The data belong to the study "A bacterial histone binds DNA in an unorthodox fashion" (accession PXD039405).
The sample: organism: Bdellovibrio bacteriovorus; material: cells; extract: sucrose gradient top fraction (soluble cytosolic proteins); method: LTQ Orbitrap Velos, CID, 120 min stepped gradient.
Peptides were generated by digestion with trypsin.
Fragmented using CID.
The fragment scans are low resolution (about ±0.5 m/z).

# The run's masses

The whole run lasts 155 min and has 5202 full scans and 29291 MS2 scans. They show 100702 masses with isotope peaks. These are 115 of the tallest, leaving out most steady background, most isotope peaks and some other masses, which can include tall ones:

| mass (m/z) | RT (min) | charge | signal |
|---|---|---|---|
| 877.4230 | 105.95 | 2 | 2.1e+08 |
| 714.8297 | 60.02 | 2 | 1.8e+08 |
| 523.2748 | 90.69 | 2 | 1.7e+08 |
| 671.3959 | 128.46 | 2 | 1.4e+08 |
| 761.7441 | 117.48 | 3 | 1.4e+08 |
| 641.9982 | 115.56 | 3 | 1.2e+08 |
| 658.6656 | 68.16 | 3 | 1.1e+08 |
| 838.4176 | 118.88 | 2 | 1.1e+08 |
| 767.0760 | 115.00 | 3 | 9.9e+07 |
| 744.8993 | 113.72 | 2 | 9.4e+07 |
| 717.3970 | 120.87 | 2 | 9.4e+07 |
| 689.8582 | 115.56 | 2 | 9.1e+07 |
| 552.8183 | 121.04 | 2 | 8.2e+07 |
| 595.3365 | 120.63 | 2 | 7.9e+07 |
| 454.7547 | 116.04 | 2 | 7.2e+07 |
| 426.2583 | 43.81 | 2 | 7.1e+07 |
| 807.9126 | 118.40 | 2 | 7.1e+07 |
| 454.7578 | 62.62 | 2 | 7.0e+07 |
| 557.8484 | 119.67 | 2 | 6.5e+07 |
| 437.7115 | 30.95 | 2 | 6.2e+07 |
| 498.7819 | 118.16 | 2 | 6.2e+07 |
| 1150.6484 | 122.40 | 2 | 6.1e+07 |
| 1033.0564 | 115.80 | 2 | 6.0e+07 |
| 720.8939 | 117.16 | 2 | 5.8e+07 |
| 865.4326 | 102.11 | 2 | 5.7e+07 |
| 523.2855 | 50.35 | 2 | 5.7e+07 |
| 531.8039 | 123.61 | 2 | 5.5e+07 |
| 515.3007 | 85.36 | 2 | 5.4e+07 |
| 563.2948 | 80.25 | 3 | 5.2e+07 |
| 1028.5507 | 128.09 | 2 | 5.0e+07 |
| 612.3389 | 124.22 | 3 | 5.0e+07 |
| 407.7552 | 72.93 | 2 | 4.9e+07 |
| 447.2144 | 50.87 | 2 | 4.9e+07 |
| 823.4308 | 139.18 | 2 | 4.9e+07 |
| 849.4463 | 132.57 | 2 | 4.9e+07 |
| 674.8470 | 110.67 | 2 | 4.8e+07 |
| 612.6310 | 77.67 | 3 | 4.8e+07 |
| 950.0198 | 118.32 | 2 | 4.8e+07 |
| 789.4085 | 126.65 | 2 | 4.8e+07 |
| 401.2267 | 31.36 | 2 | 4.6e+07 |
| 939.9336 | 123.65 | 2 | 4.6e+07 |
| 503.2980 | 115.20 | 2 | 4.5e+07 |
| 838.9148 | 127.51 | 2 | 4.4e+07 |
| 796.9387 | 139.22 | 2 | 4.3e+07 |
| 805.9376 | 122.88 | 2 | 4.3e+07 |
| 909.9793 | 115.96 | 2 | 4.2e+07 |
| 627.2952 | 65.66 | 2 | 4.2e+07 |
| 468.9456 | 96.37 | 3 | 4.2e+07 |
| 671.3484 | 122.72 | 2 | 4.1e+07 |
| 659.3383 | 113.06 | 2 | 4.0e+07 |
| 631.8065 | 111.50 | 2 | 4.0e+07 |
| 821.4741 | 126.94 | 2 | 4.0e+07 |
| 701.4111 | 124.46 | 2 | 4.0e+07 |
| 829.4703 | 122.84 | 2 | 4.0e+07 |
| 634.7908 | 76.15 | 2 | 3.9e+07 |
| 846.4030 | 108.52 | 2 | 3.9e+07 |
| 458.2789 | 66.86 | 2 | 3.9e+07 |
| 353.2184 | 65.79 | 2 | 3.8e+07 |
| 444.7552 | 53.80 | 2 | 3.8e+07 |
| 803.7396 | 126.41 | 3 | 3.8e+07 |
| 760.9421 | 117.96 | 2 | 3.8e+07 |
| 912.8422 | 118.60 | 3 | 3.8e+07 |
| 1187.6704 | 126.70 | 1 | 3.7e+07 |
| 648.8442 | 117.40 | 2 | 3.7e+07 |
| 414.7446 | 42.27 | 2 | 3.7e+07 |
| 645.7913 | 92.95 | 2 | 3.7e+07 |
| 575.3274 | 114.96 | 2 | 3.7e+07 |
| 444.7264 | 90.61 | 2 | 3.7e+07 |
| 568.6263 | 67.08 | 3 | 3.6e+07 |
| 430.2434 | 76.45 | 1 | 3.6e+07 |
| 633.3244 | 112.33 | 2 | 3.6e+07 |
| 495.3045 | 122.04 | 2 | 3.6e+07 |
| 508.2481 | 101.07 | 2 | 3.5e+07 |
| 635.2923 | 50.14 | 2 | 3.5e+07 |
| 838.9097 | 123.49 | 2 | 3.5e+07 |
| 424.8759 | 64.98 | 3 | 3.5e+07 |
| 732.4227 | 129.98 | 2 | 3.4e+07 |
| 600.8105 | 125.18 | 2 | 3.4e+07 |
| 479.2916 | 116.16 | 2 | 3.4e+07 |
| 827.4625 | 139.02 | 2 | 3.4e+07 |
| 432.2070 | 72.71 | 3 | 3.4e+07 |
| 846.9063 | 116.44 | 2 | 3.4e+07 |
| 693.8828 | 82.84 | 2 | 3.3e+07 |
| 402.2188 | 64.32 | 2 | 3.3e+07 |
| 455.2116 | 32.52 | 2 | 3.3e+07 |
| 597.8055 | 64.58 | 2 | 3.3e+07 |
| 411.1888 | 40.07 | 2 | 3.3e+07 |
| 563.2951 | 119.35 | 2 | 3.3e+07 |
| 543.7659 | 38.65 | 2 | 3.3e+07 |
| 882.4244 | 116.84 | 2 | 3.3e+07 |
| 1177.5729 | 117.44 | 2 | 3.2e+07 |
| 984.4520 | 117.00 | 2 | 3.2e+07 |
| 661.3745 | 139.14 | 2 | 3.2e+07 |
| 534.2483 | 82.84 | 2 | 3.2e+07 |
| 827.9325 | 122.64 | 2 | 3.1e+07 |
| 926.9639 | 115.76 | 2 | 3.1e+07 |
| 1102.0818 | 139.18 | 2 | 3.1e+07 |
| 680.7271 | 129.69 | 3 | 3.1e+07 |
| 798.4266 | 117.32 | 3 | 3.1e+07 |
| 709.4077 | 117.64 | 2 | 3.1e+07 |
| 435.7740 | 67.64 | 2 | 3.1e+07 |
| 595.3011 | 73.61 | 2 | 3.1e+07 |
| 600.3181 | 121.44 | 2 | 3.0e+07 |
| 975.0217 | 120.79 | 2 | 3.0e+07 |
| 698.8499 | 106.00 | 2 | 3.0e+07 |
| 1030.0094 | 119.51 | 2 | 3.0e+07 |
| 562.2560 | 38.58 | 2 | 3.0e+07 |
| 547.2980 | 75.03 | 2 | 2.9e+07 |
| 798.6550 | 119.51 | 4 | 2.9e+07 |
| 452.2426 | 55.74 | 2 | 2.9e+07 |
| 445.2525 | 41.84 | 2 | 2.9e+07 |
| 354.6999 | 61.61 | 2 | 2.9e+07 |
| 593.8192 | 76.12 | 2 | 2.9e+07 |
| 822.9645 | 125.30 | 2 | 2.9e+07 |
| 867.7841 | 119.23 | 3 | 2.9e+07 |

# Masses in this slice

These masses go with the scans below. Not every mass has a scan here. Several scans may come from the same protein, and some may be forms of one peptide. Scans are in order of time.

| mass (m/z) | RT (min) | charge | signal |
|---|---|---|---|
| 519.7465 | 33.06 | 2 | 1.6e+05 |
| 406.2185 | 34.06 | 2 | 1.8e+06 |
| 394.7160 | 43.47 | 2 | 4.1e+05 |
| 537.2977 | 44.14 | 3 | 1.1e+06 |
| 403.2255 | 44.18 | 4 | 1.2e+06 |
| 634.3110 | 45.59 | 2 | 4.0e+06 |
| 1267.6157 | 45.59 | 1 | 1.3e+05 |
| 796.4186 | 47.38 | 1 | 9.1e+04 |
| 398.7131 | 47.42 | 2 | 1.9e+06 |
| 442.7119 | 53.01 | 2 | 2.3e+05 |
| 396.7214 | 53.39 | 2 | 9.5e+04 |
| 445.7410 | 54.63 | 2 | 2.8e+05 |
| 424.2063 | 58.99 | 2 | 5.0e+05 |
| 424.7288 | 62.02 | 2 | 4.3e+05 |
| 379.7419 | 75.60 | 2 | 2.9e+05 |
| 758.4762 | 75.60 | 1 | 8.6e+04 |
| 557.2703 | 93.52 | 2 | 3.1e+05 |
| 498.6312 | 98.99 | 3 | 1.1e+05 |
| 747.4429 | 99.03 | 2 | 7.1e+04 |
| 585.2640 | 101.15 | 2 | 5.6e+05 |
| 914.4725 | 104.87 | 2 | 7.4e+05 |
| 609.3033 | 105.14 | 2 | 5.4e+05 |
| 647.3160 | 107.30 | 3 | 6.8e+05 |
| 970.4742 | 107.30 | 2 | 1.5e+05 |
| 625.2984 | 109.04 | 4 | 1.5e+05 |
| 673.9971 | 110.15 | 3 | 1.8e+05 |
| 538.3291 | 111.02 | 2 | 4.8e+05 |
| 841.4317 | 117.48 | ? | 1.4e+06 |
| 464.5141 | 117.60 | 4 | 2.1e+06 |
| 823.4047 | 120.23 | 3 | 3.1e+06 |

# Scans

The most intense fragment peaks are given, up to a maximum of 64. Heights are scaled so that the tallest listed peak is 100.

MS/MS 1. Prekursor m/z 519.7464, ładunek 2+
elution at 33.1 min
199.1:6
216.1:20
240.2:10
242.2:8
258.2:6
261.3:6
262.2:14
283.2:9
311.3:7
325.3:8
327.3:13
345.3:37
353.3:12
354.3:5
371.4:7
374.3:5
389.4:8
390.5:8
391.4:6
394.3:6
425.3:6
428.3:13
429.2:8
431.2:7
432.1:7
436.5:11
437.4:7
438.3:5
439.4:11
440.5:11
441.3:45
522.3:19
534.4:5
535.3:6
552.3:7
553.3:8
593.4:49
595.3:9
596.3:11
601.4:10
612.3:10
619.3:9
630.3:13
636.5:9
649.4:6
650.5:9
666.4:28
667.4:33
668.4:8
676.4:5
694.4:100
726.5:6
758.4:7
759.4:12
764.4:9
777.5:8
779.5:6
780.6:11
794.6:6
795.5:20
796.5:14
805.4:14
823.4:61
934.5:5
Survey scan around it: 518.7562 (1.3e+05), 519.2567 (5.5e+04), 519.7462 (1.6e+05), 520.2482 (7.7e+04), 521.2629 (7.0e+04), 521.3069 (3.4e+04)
Top hit: NTETAIM[+15.9949]SR [0.99]
Protein: Flagellar motor switch protein FliG (B9G79_02455, A0A1Z3N547)
Marked peaks: [(199.1, "b2-NH3"), (216.1, "b2"), (262.2, "y2"), (327.3, "b3-H2O"), (345.3, "b3"), (428.3, "b4-H2O"), (522.3, "y4"), (593.4, "y5"), (612.3, "b6-H2O"), (630.3, "b6"), (676.4, "y6-H2O"), (694.4, "y6"), (759.4, "b7-H2O"), (777.5, "b7"), (805.4, "y7-H2O"), (823.4, "y7")]

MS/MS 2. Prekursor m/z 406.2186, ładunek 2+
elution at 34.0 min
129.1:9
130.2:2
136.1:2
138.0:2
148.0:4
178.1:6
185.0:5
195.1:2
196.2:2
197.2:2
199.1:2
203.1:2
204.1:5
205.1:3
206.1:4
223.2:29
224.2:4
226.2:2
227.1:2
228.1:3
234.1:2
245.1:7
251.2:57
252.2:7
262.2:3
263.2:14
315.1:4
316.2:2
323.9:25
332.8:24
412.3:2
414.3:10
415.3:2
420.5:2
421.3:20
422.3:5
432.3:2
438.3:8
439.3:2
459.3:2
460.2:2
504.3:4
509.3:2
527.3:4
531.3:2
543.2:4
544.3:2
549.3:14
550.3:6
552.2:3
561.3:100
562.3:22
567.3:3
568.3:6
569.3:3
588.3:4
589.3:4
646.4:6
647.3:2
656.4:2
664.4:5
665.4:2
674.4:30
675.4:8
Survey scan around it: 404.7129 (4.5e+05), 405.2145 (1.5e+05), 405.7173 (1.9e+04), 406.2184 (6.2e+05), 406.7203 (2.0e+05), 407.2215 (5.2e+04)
Top hit: HLGLKDE [0.99]
Protein: UDP-3-O-acylglucosamine N-acyltransferase (lpxD, Q6MPA8)
Marked peaks: [(148.0, "y1"), (223.2, "a2"), (245.1, "y2-H2O"), (251.2, "b2"), (263.2, "y2"), (332.8, "b6++"), (421.3, "b4"), (422.3, "b4 isotope"), (504.3, "y4"), (531.3, "b5-H2O"), (543.2, "y5-H2O"), (549.3, "b5"), (550.3, "b5 isotope"), (561.3, "y5"), (562.3, "y5 isotope"), (646.4, "b6-H2O"), (664.4, "b6"), (665.4, "b6 isotope"), (674.4, "y6"), (675.4, "y6 isotope")]

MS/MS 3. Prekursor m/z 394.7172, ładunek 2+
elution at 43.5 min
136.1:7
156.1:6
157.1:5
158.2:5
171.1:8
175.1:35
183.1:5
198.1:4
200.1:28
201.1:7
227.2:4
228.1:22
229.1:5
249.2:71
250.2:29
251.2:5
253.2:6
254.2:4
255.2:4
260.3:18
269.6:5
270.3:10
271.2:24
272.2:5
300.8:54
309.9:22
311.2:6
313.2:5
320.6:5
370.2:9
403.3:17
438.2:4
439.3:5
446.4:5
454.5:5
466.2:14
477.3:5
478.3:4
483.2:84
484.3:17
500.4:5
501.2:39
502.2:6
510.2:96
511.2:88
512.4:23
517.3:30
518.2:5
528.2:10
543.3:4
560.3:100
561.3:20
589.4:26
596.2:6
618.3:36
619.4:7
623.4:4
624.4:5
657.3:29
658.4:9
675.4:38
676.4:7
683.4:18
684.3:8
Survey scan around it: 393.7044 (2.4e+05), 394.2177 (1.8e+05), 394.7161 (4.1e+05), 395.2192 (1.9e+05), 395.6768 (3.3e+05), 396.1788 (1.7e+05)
Top hit: LGTNDIR [0.95]
Protein: Phosphatidate phosphatase APP1 catalytic domain-containing protein (Bd1034, Q6MP33)
Marked peaks: [(158.2, "y1-NH3"), (171.1, "b2"), (175.1, "y1"), (270.3, "y2-H2O"), (271.2, "y2-NH3"), (309.9, "y5++"), (403.3, "y3"), (483.2, "b5-H2O"), (501.2, "b5"), (502.2, "b5 isotope"), (517.3, "y4"), (518.2, "y4 isotope"), (596.2, "b6-H2O"), (618.3, "y5"), (619.4, "y5 isotope"), (657.3, "y6-H2O"), (675.4, "y6"), (676.4, "y6 isotope")]

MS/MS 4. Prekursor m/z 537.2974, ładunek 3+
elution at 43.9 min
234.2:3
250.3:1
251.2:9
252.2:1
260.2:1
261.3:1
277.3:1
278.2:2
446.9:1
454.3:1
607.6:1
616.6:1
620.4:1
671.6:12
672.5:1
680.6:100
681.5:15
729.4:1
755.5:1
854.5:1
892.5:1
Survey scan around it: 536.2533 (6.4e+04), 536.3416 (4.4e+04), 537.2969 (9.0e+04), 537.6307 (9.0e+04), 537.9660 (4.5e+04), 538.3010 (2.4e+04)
Top hit: IHPTAVVHETAHLGK [0.90]
Protein: UDP-3-O-acylglucosamine N-acyltransferase (lpxD, Q6MPA8)
Marked peaks: [(234.2, "b2-NH3"), (251.2, "b2"), (671.6, "y13-H2O++"), (680.6, "y13++"), (755.5, "y7"), (892.5, "y8")]

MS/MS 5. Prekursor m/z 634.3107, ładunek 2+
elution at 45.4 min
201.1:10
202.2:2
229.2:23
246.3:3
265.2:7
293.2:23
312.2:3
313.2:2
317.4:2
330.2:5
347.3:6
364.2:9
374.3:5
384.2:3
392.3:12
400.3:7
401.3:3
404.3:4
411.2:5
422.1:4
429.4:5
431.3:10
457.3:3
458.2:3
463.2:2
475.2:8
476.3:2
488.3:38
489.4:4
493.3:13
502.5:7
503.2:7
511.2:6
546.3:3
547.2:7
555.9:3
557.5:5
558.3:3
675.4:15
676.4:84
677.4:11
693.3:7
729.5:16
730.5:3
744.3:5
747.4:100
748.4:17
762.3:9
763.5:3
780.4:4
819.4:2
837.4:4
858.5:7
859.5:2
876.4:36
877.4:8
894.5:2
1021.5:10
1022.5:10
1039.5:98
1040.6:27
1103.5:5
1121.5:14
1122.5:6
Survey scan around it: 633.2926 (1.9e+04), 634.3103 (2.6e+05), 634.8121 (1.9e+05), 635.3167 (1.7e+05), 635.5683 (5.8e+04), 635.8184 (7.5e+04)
Top hit: VEYEATSGGGAVK [0.99]
Protein: Nucleoid-associated protein Bd3732 (Bd3732, Q6MH31)
Marked peaks: [(201.1, "a2"), (229.2, "b2"), (246.3, "y2"), (317.4, "y3"), (364.2, "a3"), (392.3, "b3"), (431.3, "y5"), (488.3, "y6"), (489.4, "y6 isotope"), (493.3, "a4"), (503.2, "b4-H2O"), (675.4, "b6-H2O"), (676.4, "y8"), (677.4, "y8 isotope"), (693.3, "b6"), (729.5, "y9-H2O"), (747.4, "y9"), (748.4, "y9 isotope"), (762.3, "b7-H2O"), (763.5, "b7-H2O isotope"), (780.4, "b7"), (819.4, "b8-H2O"), (837.4, "b8"), (858.5, "y10-H2O"), (876.4, "y10"), (877.4, "y10 isotope"), (894.5, "b9"), (1021.5, "y11-H2O"), (1039.5, "y11"), (1040.6, "y11 isotope"), (1103.5, "b12-H2O"), (1121.5, "b12"), (1122.5, "b12 isotope")]

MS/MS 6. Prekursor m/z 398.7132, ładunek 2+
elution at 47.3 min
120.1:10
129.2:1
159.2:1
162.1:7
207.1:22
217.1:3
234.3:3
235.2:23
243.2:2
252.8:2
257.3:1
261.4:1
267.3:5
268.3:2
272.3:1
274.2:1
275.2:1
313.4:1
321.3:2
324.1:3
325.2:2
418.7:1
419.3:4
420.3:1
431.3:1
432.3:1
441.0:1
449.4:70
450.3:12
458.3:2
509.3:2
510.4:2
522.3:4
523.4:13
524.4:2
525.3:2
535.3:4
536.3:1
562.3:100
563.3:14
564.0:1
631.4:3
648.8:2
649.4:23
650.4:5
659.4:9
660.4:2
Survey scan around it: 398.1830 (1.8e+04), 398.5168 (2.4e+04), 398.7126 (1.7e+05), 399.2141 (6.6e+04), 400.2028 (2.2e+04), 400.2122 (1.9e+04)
Top hit: FSIAGSSK [0.99]
Protein: UDP-3-O-acylglucosamine N-acyltransferase (lpxD, Q6MPA8)
Marked peaks: [(207.1, "a2"), (234.3, "y2"), (235.2, "b2"), (321.3, "y3"), (419.3, "b4"), (420.3, "b4 isotope"), (449.4, "y5"), (450.3, "y5 isotope"), (535.3, "a6"), (562.3, "y6"), (631.4, "y7-H2O"), (649.4, "y7")]

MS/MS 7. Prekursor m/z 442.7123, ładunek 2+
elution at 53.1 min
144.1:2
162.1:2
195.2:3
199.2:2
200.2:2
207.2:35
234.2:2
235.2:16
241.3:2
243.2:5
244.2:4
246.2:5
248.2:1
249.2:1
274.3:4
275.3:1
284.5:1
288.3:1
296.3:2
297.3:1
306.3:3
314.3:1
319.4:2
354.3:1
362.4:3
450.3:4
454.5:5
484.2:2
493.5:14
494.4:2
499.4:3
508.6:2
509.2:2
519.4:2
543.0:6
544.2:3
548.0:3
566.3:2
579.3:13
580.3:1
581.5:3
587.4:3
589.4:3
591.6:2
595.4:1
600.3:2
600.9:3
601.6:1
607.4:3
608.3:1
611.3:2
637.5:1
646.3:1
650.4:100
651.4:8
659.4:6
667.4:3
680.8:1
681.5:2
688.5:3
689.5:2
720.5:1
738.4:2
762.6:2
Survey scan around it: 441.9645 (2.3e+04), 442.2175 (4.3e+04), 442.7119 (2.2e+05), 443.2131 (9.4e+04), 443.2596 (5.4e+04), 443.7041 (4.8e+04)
Top hit: SFAEMATK [0.99]
Protein: Cytosol aminopeptidase (pepA, Q6MK58)
Marked peaks: [(207.2, "a2"), (235.2, "b2"), (306.3, "b3"), (450.3, "y4"), (579.3, "y5"), (580.3, "y5 isotope"), (650.4, "y6"), (651.4, "y6 isotope")]

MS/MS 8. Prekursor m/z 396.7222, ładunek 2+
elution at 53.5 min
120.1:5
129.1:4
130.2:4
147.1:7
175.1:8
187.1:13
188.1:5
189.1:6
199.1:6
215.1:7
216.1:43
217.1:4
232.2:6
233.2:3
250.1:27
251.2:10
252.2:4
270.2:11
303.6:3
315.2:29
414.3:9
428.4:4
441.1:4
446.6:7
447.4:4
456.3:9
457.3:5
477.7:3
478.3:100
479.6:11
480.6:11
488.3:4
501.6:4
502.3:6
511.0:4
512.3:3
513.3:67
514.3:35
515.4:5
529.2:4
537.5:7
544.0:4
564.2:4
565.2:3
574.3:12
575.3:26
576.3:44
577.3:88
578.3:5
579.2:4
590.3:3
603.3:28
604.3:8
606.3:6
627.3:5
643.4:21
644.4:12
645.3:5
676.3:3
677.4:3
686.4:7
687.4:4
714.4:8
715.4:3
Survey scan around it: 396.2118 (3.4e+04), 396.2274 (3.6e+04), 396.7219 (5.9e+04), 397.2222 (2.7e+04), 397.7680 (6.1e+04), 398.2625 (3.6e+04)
Top hit: TNVVFGR [0.95]
Protein: Alginate export domain-containing protein (Bd3348, Q6MI29)
Marked peaks: [(120.1, "imm(F)"), (175.1, "y1"), (199.1, "b2-NH3"), (215.1, "y2-NH3"), (216.1, "b2"), (232.2, "y2"), (315.2, "b3"), (414.3, "b4"), (478.3, "y4"), (577.3, "y5"), (578.3, "y5 isotope"), (590.3, "a6")]

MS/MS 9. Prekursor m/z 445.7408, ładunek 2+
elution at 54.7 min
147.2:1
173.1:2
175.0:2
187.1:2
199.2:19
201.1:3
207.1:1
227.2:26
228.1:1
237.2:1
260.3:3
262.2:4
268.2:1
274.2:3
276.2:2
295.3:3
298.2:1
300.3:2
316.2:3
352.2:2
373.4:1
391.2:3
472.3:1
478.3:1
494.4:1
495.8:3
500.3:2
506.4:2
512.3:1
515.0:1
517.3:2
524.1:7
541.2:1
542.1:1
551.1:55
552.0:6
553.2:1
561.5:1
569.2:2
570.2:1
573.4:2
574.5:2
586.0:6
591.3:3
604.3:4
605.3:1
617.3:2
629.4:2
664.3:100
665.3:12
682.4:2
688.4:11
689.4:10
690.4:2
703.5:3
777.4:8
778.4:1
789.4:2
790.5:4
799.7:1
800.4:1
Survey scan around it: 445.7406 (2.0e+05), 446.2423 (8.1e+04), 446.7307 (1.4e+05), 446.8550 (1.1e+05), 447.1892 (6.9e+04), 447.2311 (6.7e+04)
Top hit: ILIC[+57.0215]ESR [0.99]
Protein: Long-chain fatty-acid-CoA ligase (Bd3149, Q6MIK6)
Marked peaks: [(199.2, "a2"), (227.2, "b2"), (262.2, "y2"), (391.2, "y3"), (500.3, "b4"), (551.1, "y4"), (552.0, "y4 isotope"), (664.3, "y5"), (665.3, "y5 isotope"), (688.4, "a6"), (777.4, "y6"), (778.4, "y6 isotope")]

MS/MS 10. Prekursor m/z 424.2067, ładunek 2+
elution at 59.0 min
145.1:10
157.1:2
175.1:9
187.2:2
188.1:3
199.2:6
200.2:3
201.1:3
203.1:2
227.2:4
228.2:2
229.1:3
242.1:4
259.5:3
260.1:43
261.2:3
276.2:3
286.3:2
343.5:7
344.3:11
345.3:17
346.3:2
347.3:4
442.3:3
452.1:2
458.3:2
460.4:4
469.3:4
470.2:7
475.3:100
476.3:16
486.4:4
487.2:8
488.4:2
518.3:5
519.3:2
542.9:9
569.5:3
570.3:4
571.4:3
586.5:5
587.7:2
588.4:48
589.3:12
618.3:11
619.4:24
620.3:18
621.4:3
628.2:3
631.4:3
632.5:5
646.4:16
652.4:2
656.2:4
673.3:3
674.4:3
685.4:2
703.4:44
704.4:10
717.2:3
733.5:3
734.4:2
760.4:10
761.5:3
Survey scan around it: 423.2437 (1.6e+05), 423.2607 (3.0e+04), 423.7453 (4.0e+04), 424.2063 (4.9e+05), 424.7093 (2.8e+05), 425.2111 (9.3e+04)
Top hit: SGDLNWR [0.99]
Protein: Cytosol aminopeptidase (pepA, Q6MK58)
Marked peaks: [(145.1, "b2"), (157.1, "y1-H2O"), (175.1, "y1"), (242.1, "b3-H2O"), (260.1, "b3"), (469.3, "b5-H2O"), (470.2, "b5-NH3"), (475.3, "y3"), (476.3, "y3 isotope"), (487.2, "b5"), (488.4, "b5 isotope"), (588.4, "y4"), (589.3, "y4 isotope"), (673.3, "b6"), (685.4, "y5-H2O"), (703.4, "y5"), (704.4, "y5 isotope"), (760.4, "y6"), (761.5, "y6 isotope")]

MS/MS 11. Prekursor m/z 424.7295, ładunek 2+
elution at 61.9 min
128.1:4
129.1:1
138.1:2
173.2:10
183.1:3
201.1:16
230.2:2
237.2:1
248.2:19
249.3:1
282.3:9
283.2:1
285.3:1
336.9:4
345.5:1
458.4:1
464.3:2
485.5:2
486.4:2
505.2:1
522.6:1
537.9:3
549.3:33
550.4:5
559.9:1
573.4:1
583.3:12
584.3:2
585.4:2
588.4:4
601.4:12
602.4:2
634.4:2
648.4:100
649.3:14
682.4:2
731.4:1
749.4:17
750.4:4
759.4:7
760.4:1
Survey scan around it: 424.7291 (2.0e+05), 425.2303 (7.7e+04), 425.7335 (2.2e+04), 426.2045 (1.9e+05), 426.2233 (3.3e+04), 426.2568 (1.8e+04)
Top hit: VTVWDTK [0.99]
Protein: Cytosol aminopeptidase (pepA, Q6MK58)
Marked peaks: [(173.2, "a2"), (183.1, "b2-H2O"), (201.1, "b2"), (248.2, "y2"), (282.3, "b3-H2O"), (549.3, "y4"), (550.4, "y4 isotope"), (583.3, "b5-H2O"), (601.4, "b5"), (602.4, "b5 isotope"), (648.4, "y5"), (649.3, "y5 isotope"), (749.4, "y6"), (750.4, "y6 isotope")]

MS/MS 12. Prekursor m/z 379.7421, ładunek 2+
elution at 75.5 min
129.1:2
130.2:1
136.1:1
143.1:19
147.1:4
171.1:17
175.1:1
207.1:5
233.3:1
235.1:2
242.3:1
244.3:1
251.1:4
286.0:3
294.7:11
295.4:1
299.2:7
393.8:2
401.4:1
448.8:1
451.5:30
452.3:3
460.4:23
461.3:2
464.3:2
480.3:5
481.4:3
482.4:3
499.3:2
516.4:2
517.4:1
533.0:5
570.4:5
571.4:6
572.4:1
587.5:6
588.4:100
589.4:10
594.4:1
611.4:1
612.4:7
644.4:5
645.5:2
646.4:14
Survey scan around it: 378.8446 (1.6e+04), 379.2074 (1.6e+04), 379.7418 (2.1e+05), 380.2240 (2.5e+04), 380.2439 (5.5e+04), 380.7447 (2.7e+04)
Top hit: GIQSLLK [0.90]
Protein: Flagellar motor switch protein FliG (B9G79_02455, A0A1Z3N547)
Marked peaks: [(143.1, "a2"), (147.1, "y1"), (171.1, "b2"), (294.7, "y5++"), (299.2, "b3"), (460.4, "y4"), (461.3, "y4 isotope"), (499.3, "b5"), (570.4, "y5-H2O"), (571.4, "y5-NH3"), (572.4, "y5-NH3 isotope"), (588.4, "y5"), (589.4, "y5 isotope"), (612.4, "b6")]

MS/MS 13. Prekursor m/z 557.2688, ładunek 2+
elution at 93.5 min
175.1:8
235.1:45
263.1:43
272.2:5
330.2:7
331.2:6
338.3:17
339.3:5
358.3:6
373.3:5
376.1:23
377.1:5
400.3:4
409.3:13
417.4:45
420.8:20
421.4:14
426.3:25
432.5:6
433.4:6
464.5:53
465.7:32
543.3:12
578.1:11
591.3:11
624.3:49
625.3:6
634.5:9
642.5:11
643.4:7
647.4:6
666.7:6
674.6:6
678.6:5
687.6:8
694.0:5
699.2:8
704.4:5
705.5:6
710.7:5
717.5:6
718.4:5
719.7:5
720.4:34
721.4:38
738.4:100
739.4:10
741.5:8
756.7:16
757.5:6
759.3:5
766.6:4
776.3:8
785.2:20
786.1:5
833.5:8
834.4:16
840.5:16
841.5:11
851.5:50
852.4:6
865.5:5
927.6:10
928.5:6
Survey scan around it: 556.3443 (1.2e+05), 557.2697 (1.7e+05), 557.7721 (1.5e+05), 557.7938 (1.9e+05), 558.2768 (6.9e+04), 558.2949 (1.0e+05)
Top hit: DFLNTNAYR [0.99]
Protein: Alginate export domain-containing protein (Bd3348, Q6MI29)
Marked peaks: [(175.1, "y1"), (235.1, "a2"), (263.1, "b2"), (338.3, "y2"), (358.3, "b3-H2O"), (376.1, "b3"), (377.1, "b3 isotope"), (409.3, "y3"), (426.3, "y7++"), (591.3, "b5"), (624.3, "y5"), (625.3, "y5 isotope"), (738.4, "y6"), (739.4, "y6 isotope"), (759.3, "b7-NH3"), (776.3, "b7"), (833.5, "y7-H2O"), (834.4, "y7-NH3"), (851.5, "y7"), (852.4, "y7 isotope")]

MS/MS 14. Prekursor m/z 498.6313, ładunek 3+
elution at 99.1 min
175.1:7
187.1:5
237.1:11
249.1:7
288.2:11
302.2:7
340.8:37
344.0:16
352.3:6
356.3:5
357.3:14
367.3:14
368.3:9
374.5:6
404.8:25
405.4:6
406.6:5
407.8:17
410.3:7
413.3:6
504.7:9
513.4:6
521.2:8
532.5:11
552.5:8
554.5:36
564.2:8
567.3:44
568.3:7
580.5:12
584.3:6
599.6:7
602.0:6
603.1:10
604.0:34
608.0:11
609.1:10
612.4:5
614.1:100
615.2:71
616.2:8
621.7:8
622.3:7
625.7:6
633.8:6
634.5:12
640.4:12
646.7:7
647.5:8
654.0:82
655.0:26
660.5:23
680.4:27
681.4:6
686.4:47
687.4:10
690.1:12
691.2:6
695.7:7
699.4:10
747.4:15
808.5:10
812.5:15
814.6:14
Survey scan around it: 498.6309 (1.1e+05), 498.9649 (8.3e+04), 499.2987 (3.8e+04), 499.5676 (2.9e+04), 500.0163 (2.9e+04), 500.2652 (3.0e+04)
Top hit: RLPEALQAEVVLR [0.99]
Protein: Flagellar motor switch protein FliG (B9G79_02455, A0A1Z3N547)
Marked peaks: [(175.1, "y1"), (288.2, "y2"), (340.8, "b6++"), (344.0, "y6++"), (367.3, "b3"), (404.8, "b7++"), (407.8, "y7++"), (504.7, "b9++"), (554.5, "b10++"), (564.2, "y10++"), (567.3, "b5"), (568.3, "b5 isotope"), (604.0, "b11++"), (660.5, "b12++ or y12-H2O++"), (680.4, "b6"), (681.4, "b6 isotope"), (686.4, "y6"), (687.4, "y6 isotope"), (808.5, "b7"), (814.6, "y7")]

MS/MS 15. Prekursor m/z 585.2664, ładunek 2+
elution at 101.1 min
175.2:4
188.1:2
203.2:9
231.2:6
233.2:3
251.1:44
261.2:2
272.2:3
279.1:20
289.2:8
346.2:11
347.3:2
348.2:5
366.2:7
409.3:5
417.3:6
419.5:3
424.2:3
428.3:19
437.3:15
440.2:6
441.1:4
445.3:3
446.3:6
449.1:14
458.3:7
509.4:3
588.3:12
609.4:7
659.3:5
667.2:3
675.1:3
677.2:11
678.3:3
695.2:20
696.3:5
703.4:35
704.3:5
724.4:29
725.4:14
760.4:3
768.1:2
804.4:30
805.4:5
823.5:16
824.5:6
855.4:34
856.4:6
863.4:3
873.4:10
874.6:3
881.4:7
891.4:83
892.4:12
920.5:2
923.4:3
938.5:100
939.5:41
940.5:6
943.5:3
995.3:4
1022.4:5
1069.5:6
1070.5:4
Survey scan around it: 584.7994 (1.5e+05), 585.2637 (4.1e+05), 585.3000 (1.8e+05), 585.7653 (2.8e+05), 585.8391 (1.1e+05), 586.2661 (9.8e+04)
Top hit: DYSTDIWNR [0.99]
Protein: Putative haloacid dehalogenase-like hydrolase (Bd0205, Q6MR89)
Marked peaks: [(175.2, "y1"), (251.1, "a2"), (261.2, "b2-H2O"), (272.2, "y2-NH3"), (279.1, "b2"), (289.2, "y2"), (348.2, "b3-H2O"), (366.2, "b3"), (437.3, "y7-H2O++"), (446.3, "y7++"), (449.1, "b4-H2O"), (458.3, "y3-NH3"), (588.3, "y4"), (677.2, "b6-H2O"), (678.3, "b6-H2O isotope"), (695.2, "b6"), (696.3, "b6 isotope"), (703.4, "y5"), (704.3, "y5 isotope"), (804.4, "y6"), (805.4, "y6 isotope"), (863.4, "b7-H2O"), (873.4, "y7-H2O"), (874.6, "y7-H2O isotope"), (881.4, "b7"), (891.4, "y7"), (892.4, "y7 isotope"), (995.3, "b8")]

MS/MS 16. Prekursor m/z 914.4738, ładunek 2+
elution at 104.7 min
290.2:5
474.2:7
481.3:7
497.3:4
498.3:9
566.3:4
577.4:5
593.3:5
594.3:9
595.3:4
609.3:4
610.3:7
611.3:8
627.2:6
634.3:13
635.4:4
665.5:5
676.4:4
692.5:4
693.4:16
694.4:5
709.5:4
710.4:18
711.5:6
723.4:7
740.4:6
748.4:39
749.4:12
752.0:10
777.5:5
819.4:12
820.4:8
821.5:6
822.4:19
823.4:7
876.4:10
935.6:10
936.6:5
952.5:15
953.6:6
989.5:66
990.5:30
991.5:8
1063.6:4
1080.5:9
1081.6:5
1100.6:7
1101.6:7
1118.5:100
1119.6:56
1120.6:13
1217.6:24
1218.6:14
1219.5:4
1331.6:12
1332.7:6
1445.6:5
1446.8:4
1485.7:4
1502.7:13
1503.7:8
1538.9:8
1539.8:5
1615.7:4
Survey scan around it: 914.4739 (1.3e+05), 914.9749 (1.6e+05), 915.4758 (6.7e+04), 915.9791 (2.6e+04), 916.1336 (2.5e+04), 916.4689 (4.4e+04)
Top hit: VIIGNNVELGANC[+57.0215]AIDR [0.99]
Protein: UDP-3-O-acylglucosamine N-acyltransferase (lpxD, Q6MPA8)
Marked peaks: [(290.2, "y2"), (474.2, "y4"), (497.3, "b5"), (593.3, "b6-H2O"), (594.3, "b6-NH3"), (595.3, "b6-NH3 isotope"), (609.3, "y11++"), (611.3, "b6"), (634.3, "y5"), (635.4, "y5 isotope"), (692.5, "b7-H2O"), (693.4, "b7-NH3"), (694.4, "b7-NH3 isotope"), (710.4, "b7"), (711.5, "b7 isotope"), (723.4, "y13++"), (748.4, "y6"), (749.4, "y6 isotope"), (752.0, "y14++"), (819.4, "y7"), (820.4, "y7 isotope"), (822.4, "b8-NH3"), (823.4, "b8-NH3 isotope"), (876.4, "y8"), (935.6, "b9-NH3"), (936.6, "b9-NH3 isotope"), (952.5, "b9"), (953.6, "b9 isotope"), (989.5, "y9"), (990.5, "y9 isotope"), (1063.6, "b11-NH3"), (1080.5, "b11"), (1081.6, "b11 isotope"), (1100.6, "y10-H2O"), (1101.6, "y10-NH3"), (1118.5, "y10"), (1119.6, "y10 isotope"), (1217.6, "y11"), (1218.6, "y11 isotope"), (1331.6, "y12"), (1332.7, "y12 isotope"), (1445.6, "y13"), (1446.8, "y13 isotope"), (1485.7, "y14-NH3"), (1502.7, "y14"), (1503.7, "y14 isotope"), (1538.9, "b15"), (1539.8, "b15 isotope"), (1615.7, "y15")]

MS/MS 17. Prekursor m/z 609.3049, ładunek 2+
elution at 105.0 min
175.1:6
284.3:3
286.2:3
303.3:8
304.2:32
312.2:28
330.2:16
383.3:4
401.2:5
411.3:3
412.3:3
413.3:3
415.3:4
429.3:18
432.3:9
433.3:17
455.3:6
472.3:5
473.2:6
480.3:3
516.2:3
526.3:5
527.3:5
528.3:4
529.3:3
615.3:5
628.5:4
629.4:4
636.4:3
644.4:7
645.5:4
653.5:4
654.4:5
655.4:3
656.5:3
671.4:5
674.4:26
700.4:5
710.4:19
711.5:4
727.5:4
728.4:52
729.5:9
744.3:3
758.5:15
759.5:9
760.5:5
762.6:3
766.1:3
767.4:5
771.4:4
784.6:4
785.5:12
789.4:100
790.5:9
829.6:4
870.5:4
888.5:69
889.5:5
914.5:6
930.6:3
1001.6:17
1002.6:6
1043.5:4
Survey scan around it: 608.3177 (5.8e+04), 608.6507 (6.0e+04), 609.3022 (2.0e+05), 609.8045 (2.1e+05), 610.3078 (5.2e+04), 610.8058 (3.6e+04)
Top hit: DTIVDALGEER [0.99]
Protein: Flagellar motor switch protein FliG (B9G79_02455, A0A1Z3N547)
Marked peaks: [(175.1, "y1"), (286.2, "y2-H2O"), (304.2, "y2"), (312.2, "b3-H2O"), (330.2, "b3"), (401.2, "a4"), (411.3, "b4-H2O"), (415.3, "y3-H2O"), (429.3, "b4"), (433.3, "y3"), (472.3, "y4-H2O"), (473.2, "y4-NH3"), (526.3, "b5-H2O"), (615.3, "b6"), (674.4, "y6"), (700.4, "a7"), (710.4, "b7-H2O"), (711.5, "b7-H2O isotope"), (728.4, "b7"), (729.5, "b7 isotope"), (767.4, "b8-H2O"), (771.4, "y7-H2O"), (785.5, "b8"), (789.4, "y7"), (790.5, "y7 isotope"), (870.5, "y8-H2O"), (888.5, "y8"), (889.5, "y8 isotope"), (914.5, "b9"), (1001.6, "y9"), (1002.6, "y9 isotope"), (1043.5, "b10")]

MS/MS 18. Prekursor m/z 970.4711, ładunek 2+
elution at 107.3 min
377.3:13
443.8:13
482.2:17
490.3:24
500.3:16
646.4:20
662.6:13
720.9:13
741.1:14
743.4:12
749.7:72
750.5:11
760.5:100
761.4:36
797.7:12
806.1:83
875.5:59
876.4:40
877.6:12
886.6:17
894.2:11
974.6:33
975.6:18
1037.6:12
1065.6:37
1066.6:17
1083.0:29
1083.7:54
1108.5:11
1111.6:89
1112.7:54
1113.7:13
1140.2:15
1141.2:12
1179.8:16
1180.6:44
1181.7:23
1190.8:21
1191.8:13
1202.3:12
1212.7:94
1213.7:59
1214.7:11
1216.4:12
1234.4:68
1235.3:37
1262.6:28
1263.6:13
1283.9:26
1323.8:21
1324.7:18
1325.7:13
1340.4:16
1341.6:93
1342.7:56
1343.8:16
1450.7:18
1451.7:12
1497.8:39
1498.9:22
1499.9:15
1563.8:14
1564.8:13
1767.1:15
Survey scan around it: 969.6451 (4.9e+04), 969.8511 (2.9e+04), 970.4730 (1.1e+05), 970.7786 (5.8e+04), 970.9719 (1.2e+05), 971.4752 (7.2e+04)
Top hit: DDVLGVETHVDNGVISDR [0.99]
Protein: Putative haloacid dehalogenase-like hydrolase (Bd0205, Q6MR89)
Marked peaks: [(377.3, "y3"), (482.2, "b5-H2O"), (490.3, "y4"), (500.3, "b5"), (646.4, "y6"), (720.9, "y13++"), (743.4, "y7-NH3"), (749.7, "y14++"), (760.5, "y7"), (761.4, "y7 isotope"), (806.1, "y15++"), (875.5, "y8"), (876.4, "y8 isotope"), (974.6, "y9"), (975.6, "y9 isotope"), (1037.6, "a10"), (1065.6, "b10"), (1066.6, "b10 isotope"), (1111.6, "y10"), (1112.7, "y10 isotope"), (1180.6, "b11"), (1181.7, "b11 isotope"), (1212.7, "y11"), (1213.7, "y11 isotope"), (1323.8, "y12-H2O or a13"), (1341.6, "y12"), (1342.7, "y12 isotope"), (1450.7, "b14"), (1451.7, "b14 isotope"), (1497.8, "y14"), (1498.9, "y14 isotope"), (1563.8, "b15"), (1564.8, "b15 isotope")]

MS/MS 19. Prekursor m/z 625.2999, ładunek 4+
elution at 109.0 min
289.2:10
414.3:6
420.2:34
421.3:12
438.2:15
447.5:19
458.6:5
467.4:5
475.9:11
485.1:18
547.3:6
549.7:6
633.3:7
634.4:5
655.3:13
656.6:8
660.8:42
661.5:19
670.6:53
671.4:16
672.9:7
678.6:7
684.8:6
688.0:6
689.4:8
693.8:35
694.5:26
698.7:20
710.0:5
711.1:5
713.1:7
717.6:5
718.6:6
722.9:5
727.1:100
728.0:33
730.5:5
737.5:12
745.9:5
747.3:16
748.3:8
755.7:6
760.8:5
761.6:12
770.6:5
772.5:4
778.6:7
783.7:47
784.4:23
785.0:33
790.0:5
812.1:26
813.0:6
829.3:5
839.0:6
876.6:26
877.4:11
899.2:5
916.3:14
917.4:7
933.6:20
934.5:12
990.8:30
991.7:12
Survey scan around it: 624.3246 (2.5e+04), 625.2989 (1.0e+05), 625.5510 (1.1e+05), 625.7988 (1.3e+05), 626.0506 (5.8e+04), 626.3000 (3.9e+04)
Top hit: MDNFC[+57.0215]HIAHNVIIGENNVMAAK [0.98]
Protein: UDP-3-O-acylglucosamine N-acyltransferase (lpxD, Q6MPA8)
Marked peaks: [(289.2, "y3"), (420.2, "y4"), (421.3, "y4 isotope"), (447.5, "b11+++"), (485.1, "b12+++"), (633.3, "y6"), (660.8, "b17+++"), (661.5, "b11-H2O++"), (670.6, "b11++"), (693.8, "b18+++"), (727.1, "b12++"), (737.5, "b19+++"), (747.3, "y7"), (748.3, "y7 isotope"), (783.7, "b13++"), (785.0, "b21+++"), (812.1, "b14++"), (876.6, "y8 or b15++"), (916.3, "y17++"), (933.6, "y9 or b16++"), (990.8, "b17++")]

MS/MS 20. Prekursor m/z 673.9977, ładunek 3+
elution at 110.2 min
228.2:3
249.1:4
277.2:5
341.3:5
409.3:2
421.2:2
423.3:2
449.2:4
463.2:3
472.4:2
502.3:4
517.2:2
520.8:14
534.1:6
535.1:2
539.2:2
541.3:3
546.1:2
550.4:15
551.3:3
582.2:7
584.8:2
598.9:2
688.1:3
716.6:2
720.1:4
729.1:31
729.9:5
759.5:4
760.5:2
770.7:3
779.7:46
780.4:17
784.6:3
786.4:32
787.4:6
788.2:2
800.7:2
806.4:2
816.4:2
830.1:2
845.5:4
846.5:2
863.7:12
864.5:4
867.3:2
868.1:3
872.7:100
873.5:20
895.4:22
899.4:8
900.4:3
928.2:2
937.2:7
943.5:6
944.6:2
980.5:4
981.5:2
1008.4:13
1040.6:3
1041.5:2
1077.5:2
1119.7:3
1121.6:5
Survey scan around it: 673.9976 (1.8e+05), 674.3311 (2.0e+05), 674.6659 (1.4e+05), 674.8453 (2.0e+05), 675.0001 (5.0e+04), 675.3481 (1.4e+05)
Top hit: FEWTEIDRPSLGSPTER [0.99]
Protein: Alginate export domain-containing protein (Bd3348, Q6MI29)
Marked peaks: [(249.1, "a2"), (277.2, "b2"), (463.2, "b3"), (472.4, "y9++"), (502.3, "y4"), (539.2, "b8++"), (550.4, "y10++"), (688.1, "b11++"), (716.6, "b12++"), (729.1, "y13++"), (759.5, "y7"), (760.5, "y7 isotope"), (779.7, "y14++"), (806.4, "b6"), (863.7, "y15-H2O++"), (872.7, "y15++"), (937.2, "y16++"), (943.5, "y9"), (944.6, "y9 isotope"), (1077.5, "b8")]

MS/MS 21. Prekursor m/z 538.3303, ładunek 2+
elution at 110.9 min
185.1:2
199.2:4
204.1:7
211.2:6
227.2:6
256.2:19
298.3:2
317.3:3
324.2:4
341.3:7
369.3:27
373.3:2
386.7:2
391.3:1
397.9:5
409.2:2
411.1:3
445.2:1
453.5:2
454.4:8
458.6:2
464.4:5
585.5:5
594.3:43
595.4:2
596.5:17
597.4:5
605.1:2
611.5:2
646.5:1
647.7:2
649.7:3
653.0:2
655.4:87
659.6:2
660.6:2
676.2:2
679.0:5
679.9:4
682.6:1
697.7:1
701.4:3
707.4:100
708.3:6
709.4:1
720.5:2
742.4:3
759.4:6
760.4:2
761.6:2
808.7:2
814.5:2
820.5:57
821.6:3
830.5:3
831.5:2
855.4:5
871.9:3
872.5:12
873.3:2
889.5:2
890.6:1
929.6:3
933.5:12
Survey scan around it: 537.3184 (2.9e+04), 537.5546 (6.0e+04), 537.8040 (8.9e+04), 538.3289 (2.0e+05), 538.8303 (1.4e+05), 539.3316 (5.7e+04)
Top hit: AAILINYLGK [0.99]
Protein: Flagellar motor switch protein FliG (B9G79_02455, A0A1Z3N547)
Marked peaks: [(204.1, "y2"), (256.2, "b3"), (317.3, "y3"), (341.3, "a4"), (369.3, "b4"), (454.4, "a5"), (464.4, "b5-H2O"), (594.3, "y5"), (595.4, "y5 isotope"), (596.5, "b6"), (597.4, "b6 isotope"), (707.4, "y6"), (708.3, "y6 isotope"), (742.4, "b7-NH3"), (759.4, "b7"), (760.4, "b7 isotope"), (820.5, "y7"), (821.6, "y7 isotope"), (872.5, "b8"), (929.6, "b9"), (933.5, "y8")]

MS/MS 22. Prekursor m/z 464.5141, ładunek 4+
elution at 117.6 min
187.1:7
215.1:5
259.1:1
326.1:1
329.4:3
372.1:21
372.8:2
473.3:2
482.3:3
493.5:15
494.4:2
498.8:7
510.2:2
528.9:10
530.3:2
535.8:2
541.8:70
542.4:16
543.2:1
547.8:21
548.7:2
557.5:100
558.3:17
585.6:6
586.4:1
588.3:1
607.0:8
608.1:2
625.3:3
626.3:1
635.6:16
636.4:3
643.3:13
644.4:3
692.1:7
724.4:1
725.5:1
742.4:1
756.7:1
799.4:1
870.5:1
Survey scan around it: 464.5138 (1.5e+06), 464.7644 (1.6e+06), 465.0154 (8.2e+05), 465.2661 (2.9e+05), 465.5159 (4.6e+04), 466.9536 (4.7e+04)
Top hit: no peptide assigned

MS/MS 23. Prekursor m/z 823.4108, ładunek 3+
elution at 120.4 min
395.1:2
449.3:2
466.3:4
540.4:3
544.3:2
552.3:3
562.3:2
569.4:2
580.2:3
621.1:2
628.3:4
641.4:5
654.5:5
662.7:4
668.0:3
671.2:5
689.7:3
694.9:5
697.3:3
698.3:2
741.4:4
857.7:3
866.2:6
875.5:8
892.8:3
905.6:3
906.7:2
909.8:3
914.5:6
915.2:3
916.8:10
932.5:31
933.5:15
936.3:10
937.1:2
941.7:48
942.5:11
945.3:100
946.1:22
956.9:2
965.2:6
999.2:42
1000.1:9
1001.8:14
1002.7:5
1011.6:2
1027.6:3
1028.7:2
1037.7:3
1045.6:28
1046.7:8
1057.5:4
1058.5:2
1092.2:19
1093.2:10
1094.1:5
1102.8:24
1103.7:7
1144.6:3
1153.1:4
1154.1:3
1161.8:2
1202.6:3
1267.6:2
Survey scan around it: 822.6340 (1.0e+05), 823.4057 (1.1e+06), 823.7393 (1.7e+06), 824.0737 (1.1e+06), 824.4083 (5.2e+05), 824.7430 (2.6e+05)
Top hit: unassigned

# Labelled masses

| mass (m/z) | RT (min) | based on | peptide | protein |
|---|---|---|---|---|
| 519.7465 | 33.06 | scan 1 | NTETAIM[+15.9949]SR | Flagellar motor switch protein FliG (A0A1Z3N547) |
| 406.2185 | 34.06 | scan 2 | HLGLKDE | lpxD |
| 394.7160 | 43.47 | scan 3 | LGTNDIR | Phosphatidate phosphatase APP1 catalytic domain-containing protein (Q6MP33) |
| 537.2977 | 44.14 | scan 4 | IHPTAVVHETAHLGK | lpxD |
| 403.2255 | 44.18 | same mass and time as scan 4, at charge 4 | IHPTAVVHETAHLGK | lpxD |
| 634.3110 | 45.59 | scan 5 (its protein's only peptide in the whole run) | VEYEATSGGGAVK | Nucleoid-associated protein Bd3732 (Q6MH31) (rests on one peptide) |
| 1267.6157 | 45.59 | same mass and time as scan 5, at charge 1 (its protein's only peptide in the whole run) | VEYEATSGGGAVK | Nucleoid-associated protein Bd3732 (Q6MH31) (rests on one peptide) |
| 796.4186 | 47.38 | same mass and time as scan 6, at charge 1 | FSIAGSSK | lpxD |
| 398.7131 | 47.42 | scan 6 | FSIAGSSK | lpxD |
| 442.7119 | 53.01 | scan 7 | SFAEMATK | pepA |
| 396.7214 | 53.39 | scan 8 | TNVVFGR | Alginate export domain-containing protein (Q6MI29) |
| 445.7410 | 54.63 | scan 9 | ILIC[+57.0215]ESR | Long-chain fatty-acid-CoA ligase (Q6MIK6) |
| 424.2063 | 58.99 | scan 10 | SGDLNWR | pepA |
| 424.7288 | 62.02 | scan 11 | VTVWDTK | pepA |
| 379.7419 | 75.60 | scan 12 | GIQSLLK | Flagellar motor switch protein FliG (A0A1Z3N547) |
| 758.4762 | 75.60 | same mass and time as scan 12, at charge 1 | GIQSLLK | Flagellar motor switch protein FliG (A0A1Z3N547) |
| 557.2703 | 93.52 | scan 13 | DFLNTNAYR | Alginate export domain-containing protein (Q6MI29) |
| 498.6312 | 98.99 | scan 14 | RLPEALQAEVVLR | Flagellar motor switch protein FliG (A0A1Z3N547) |
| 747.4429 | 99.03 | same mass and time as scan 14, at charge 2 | RLPEALQAEVVLR | Flagellar motor switch protein FliG (A0A1Z3N547) |
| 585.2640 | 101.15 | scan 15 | DYSTDIWNR | Putative haloacid dehalogenase-like hydrolase (Q6MR89) |
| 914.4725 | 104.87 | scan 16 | VIIGNNVELGANC[+57.0215]AIDR | lpxD |
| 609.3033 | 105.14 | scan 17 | DTIVDALGEER | Flagellar motor switch protein FliG (A0A1Z3N547) |
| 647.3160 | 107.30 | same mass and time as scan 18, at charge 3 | DDVLGVETHVDNGVISDR | Putative haloacid dehalogenase-like hydrolase (Q6MR89) |
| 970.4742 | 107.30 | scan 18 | DDVLGVETHVDNGVISDR | Putative haloacid dehalogenase-like hydrolase (Q6MR89) |
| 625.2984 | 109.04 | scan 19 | MDNFC[+57.0215]HIAHNVIIGENNVMAAK | lpxD |
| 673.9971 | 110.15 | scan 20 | FEWTEIDRPSLGSPTER | Alginate export domain-containing protein (Q6MI29) |
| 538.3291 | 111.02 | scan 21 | AAILINYLGK | Flagellar motor switch protein FliG (A0A1Z3N547) |
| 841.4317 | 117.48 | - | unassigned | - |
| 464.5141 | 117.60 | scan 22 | unassigned | - |
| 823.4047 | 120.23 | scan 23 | unassigned | - |

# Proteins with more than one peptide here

- Scans 1, 12, 14, 17 and 21: 5 peptides of Flagellar motor switch protein FliG (B9G79_02455, A0A1Z3N547). These scans cover residues 20-29, 89-99, 158-170, 220-228 and 257-263 of its 344 residues.
- Scans 2, 4, 6, 16 and 19: 5 peptides of UDP-3-O-acylglucosamine N-acyltransferase (lpxD, Q6MPA8). These scans cover residues 113-127, 215-231, 245-274 and 349-355 of its 355 residues.
- Scans 7, 10 and 11: 3 peptides of Cytosol aminopeptidase (pepA, Q6MK58). These scans cover residues 211-218, 228-234 and 425-431 of its 514 residues.
- Scans 8, 13 and 20: 3 peptides of Alginate export domain-containing protein (Bd3348, Q6MI29). These scans cover residues 34-50, 255-261 and 352-360 of its 476 residues.
- Scans 15 and 18: 2 peptides of Putative haloacid dehalogenase-like hydrolase (Bd0205, Q6MR89). These scans cover residues 5-13 and 151-168 of its 247 residues.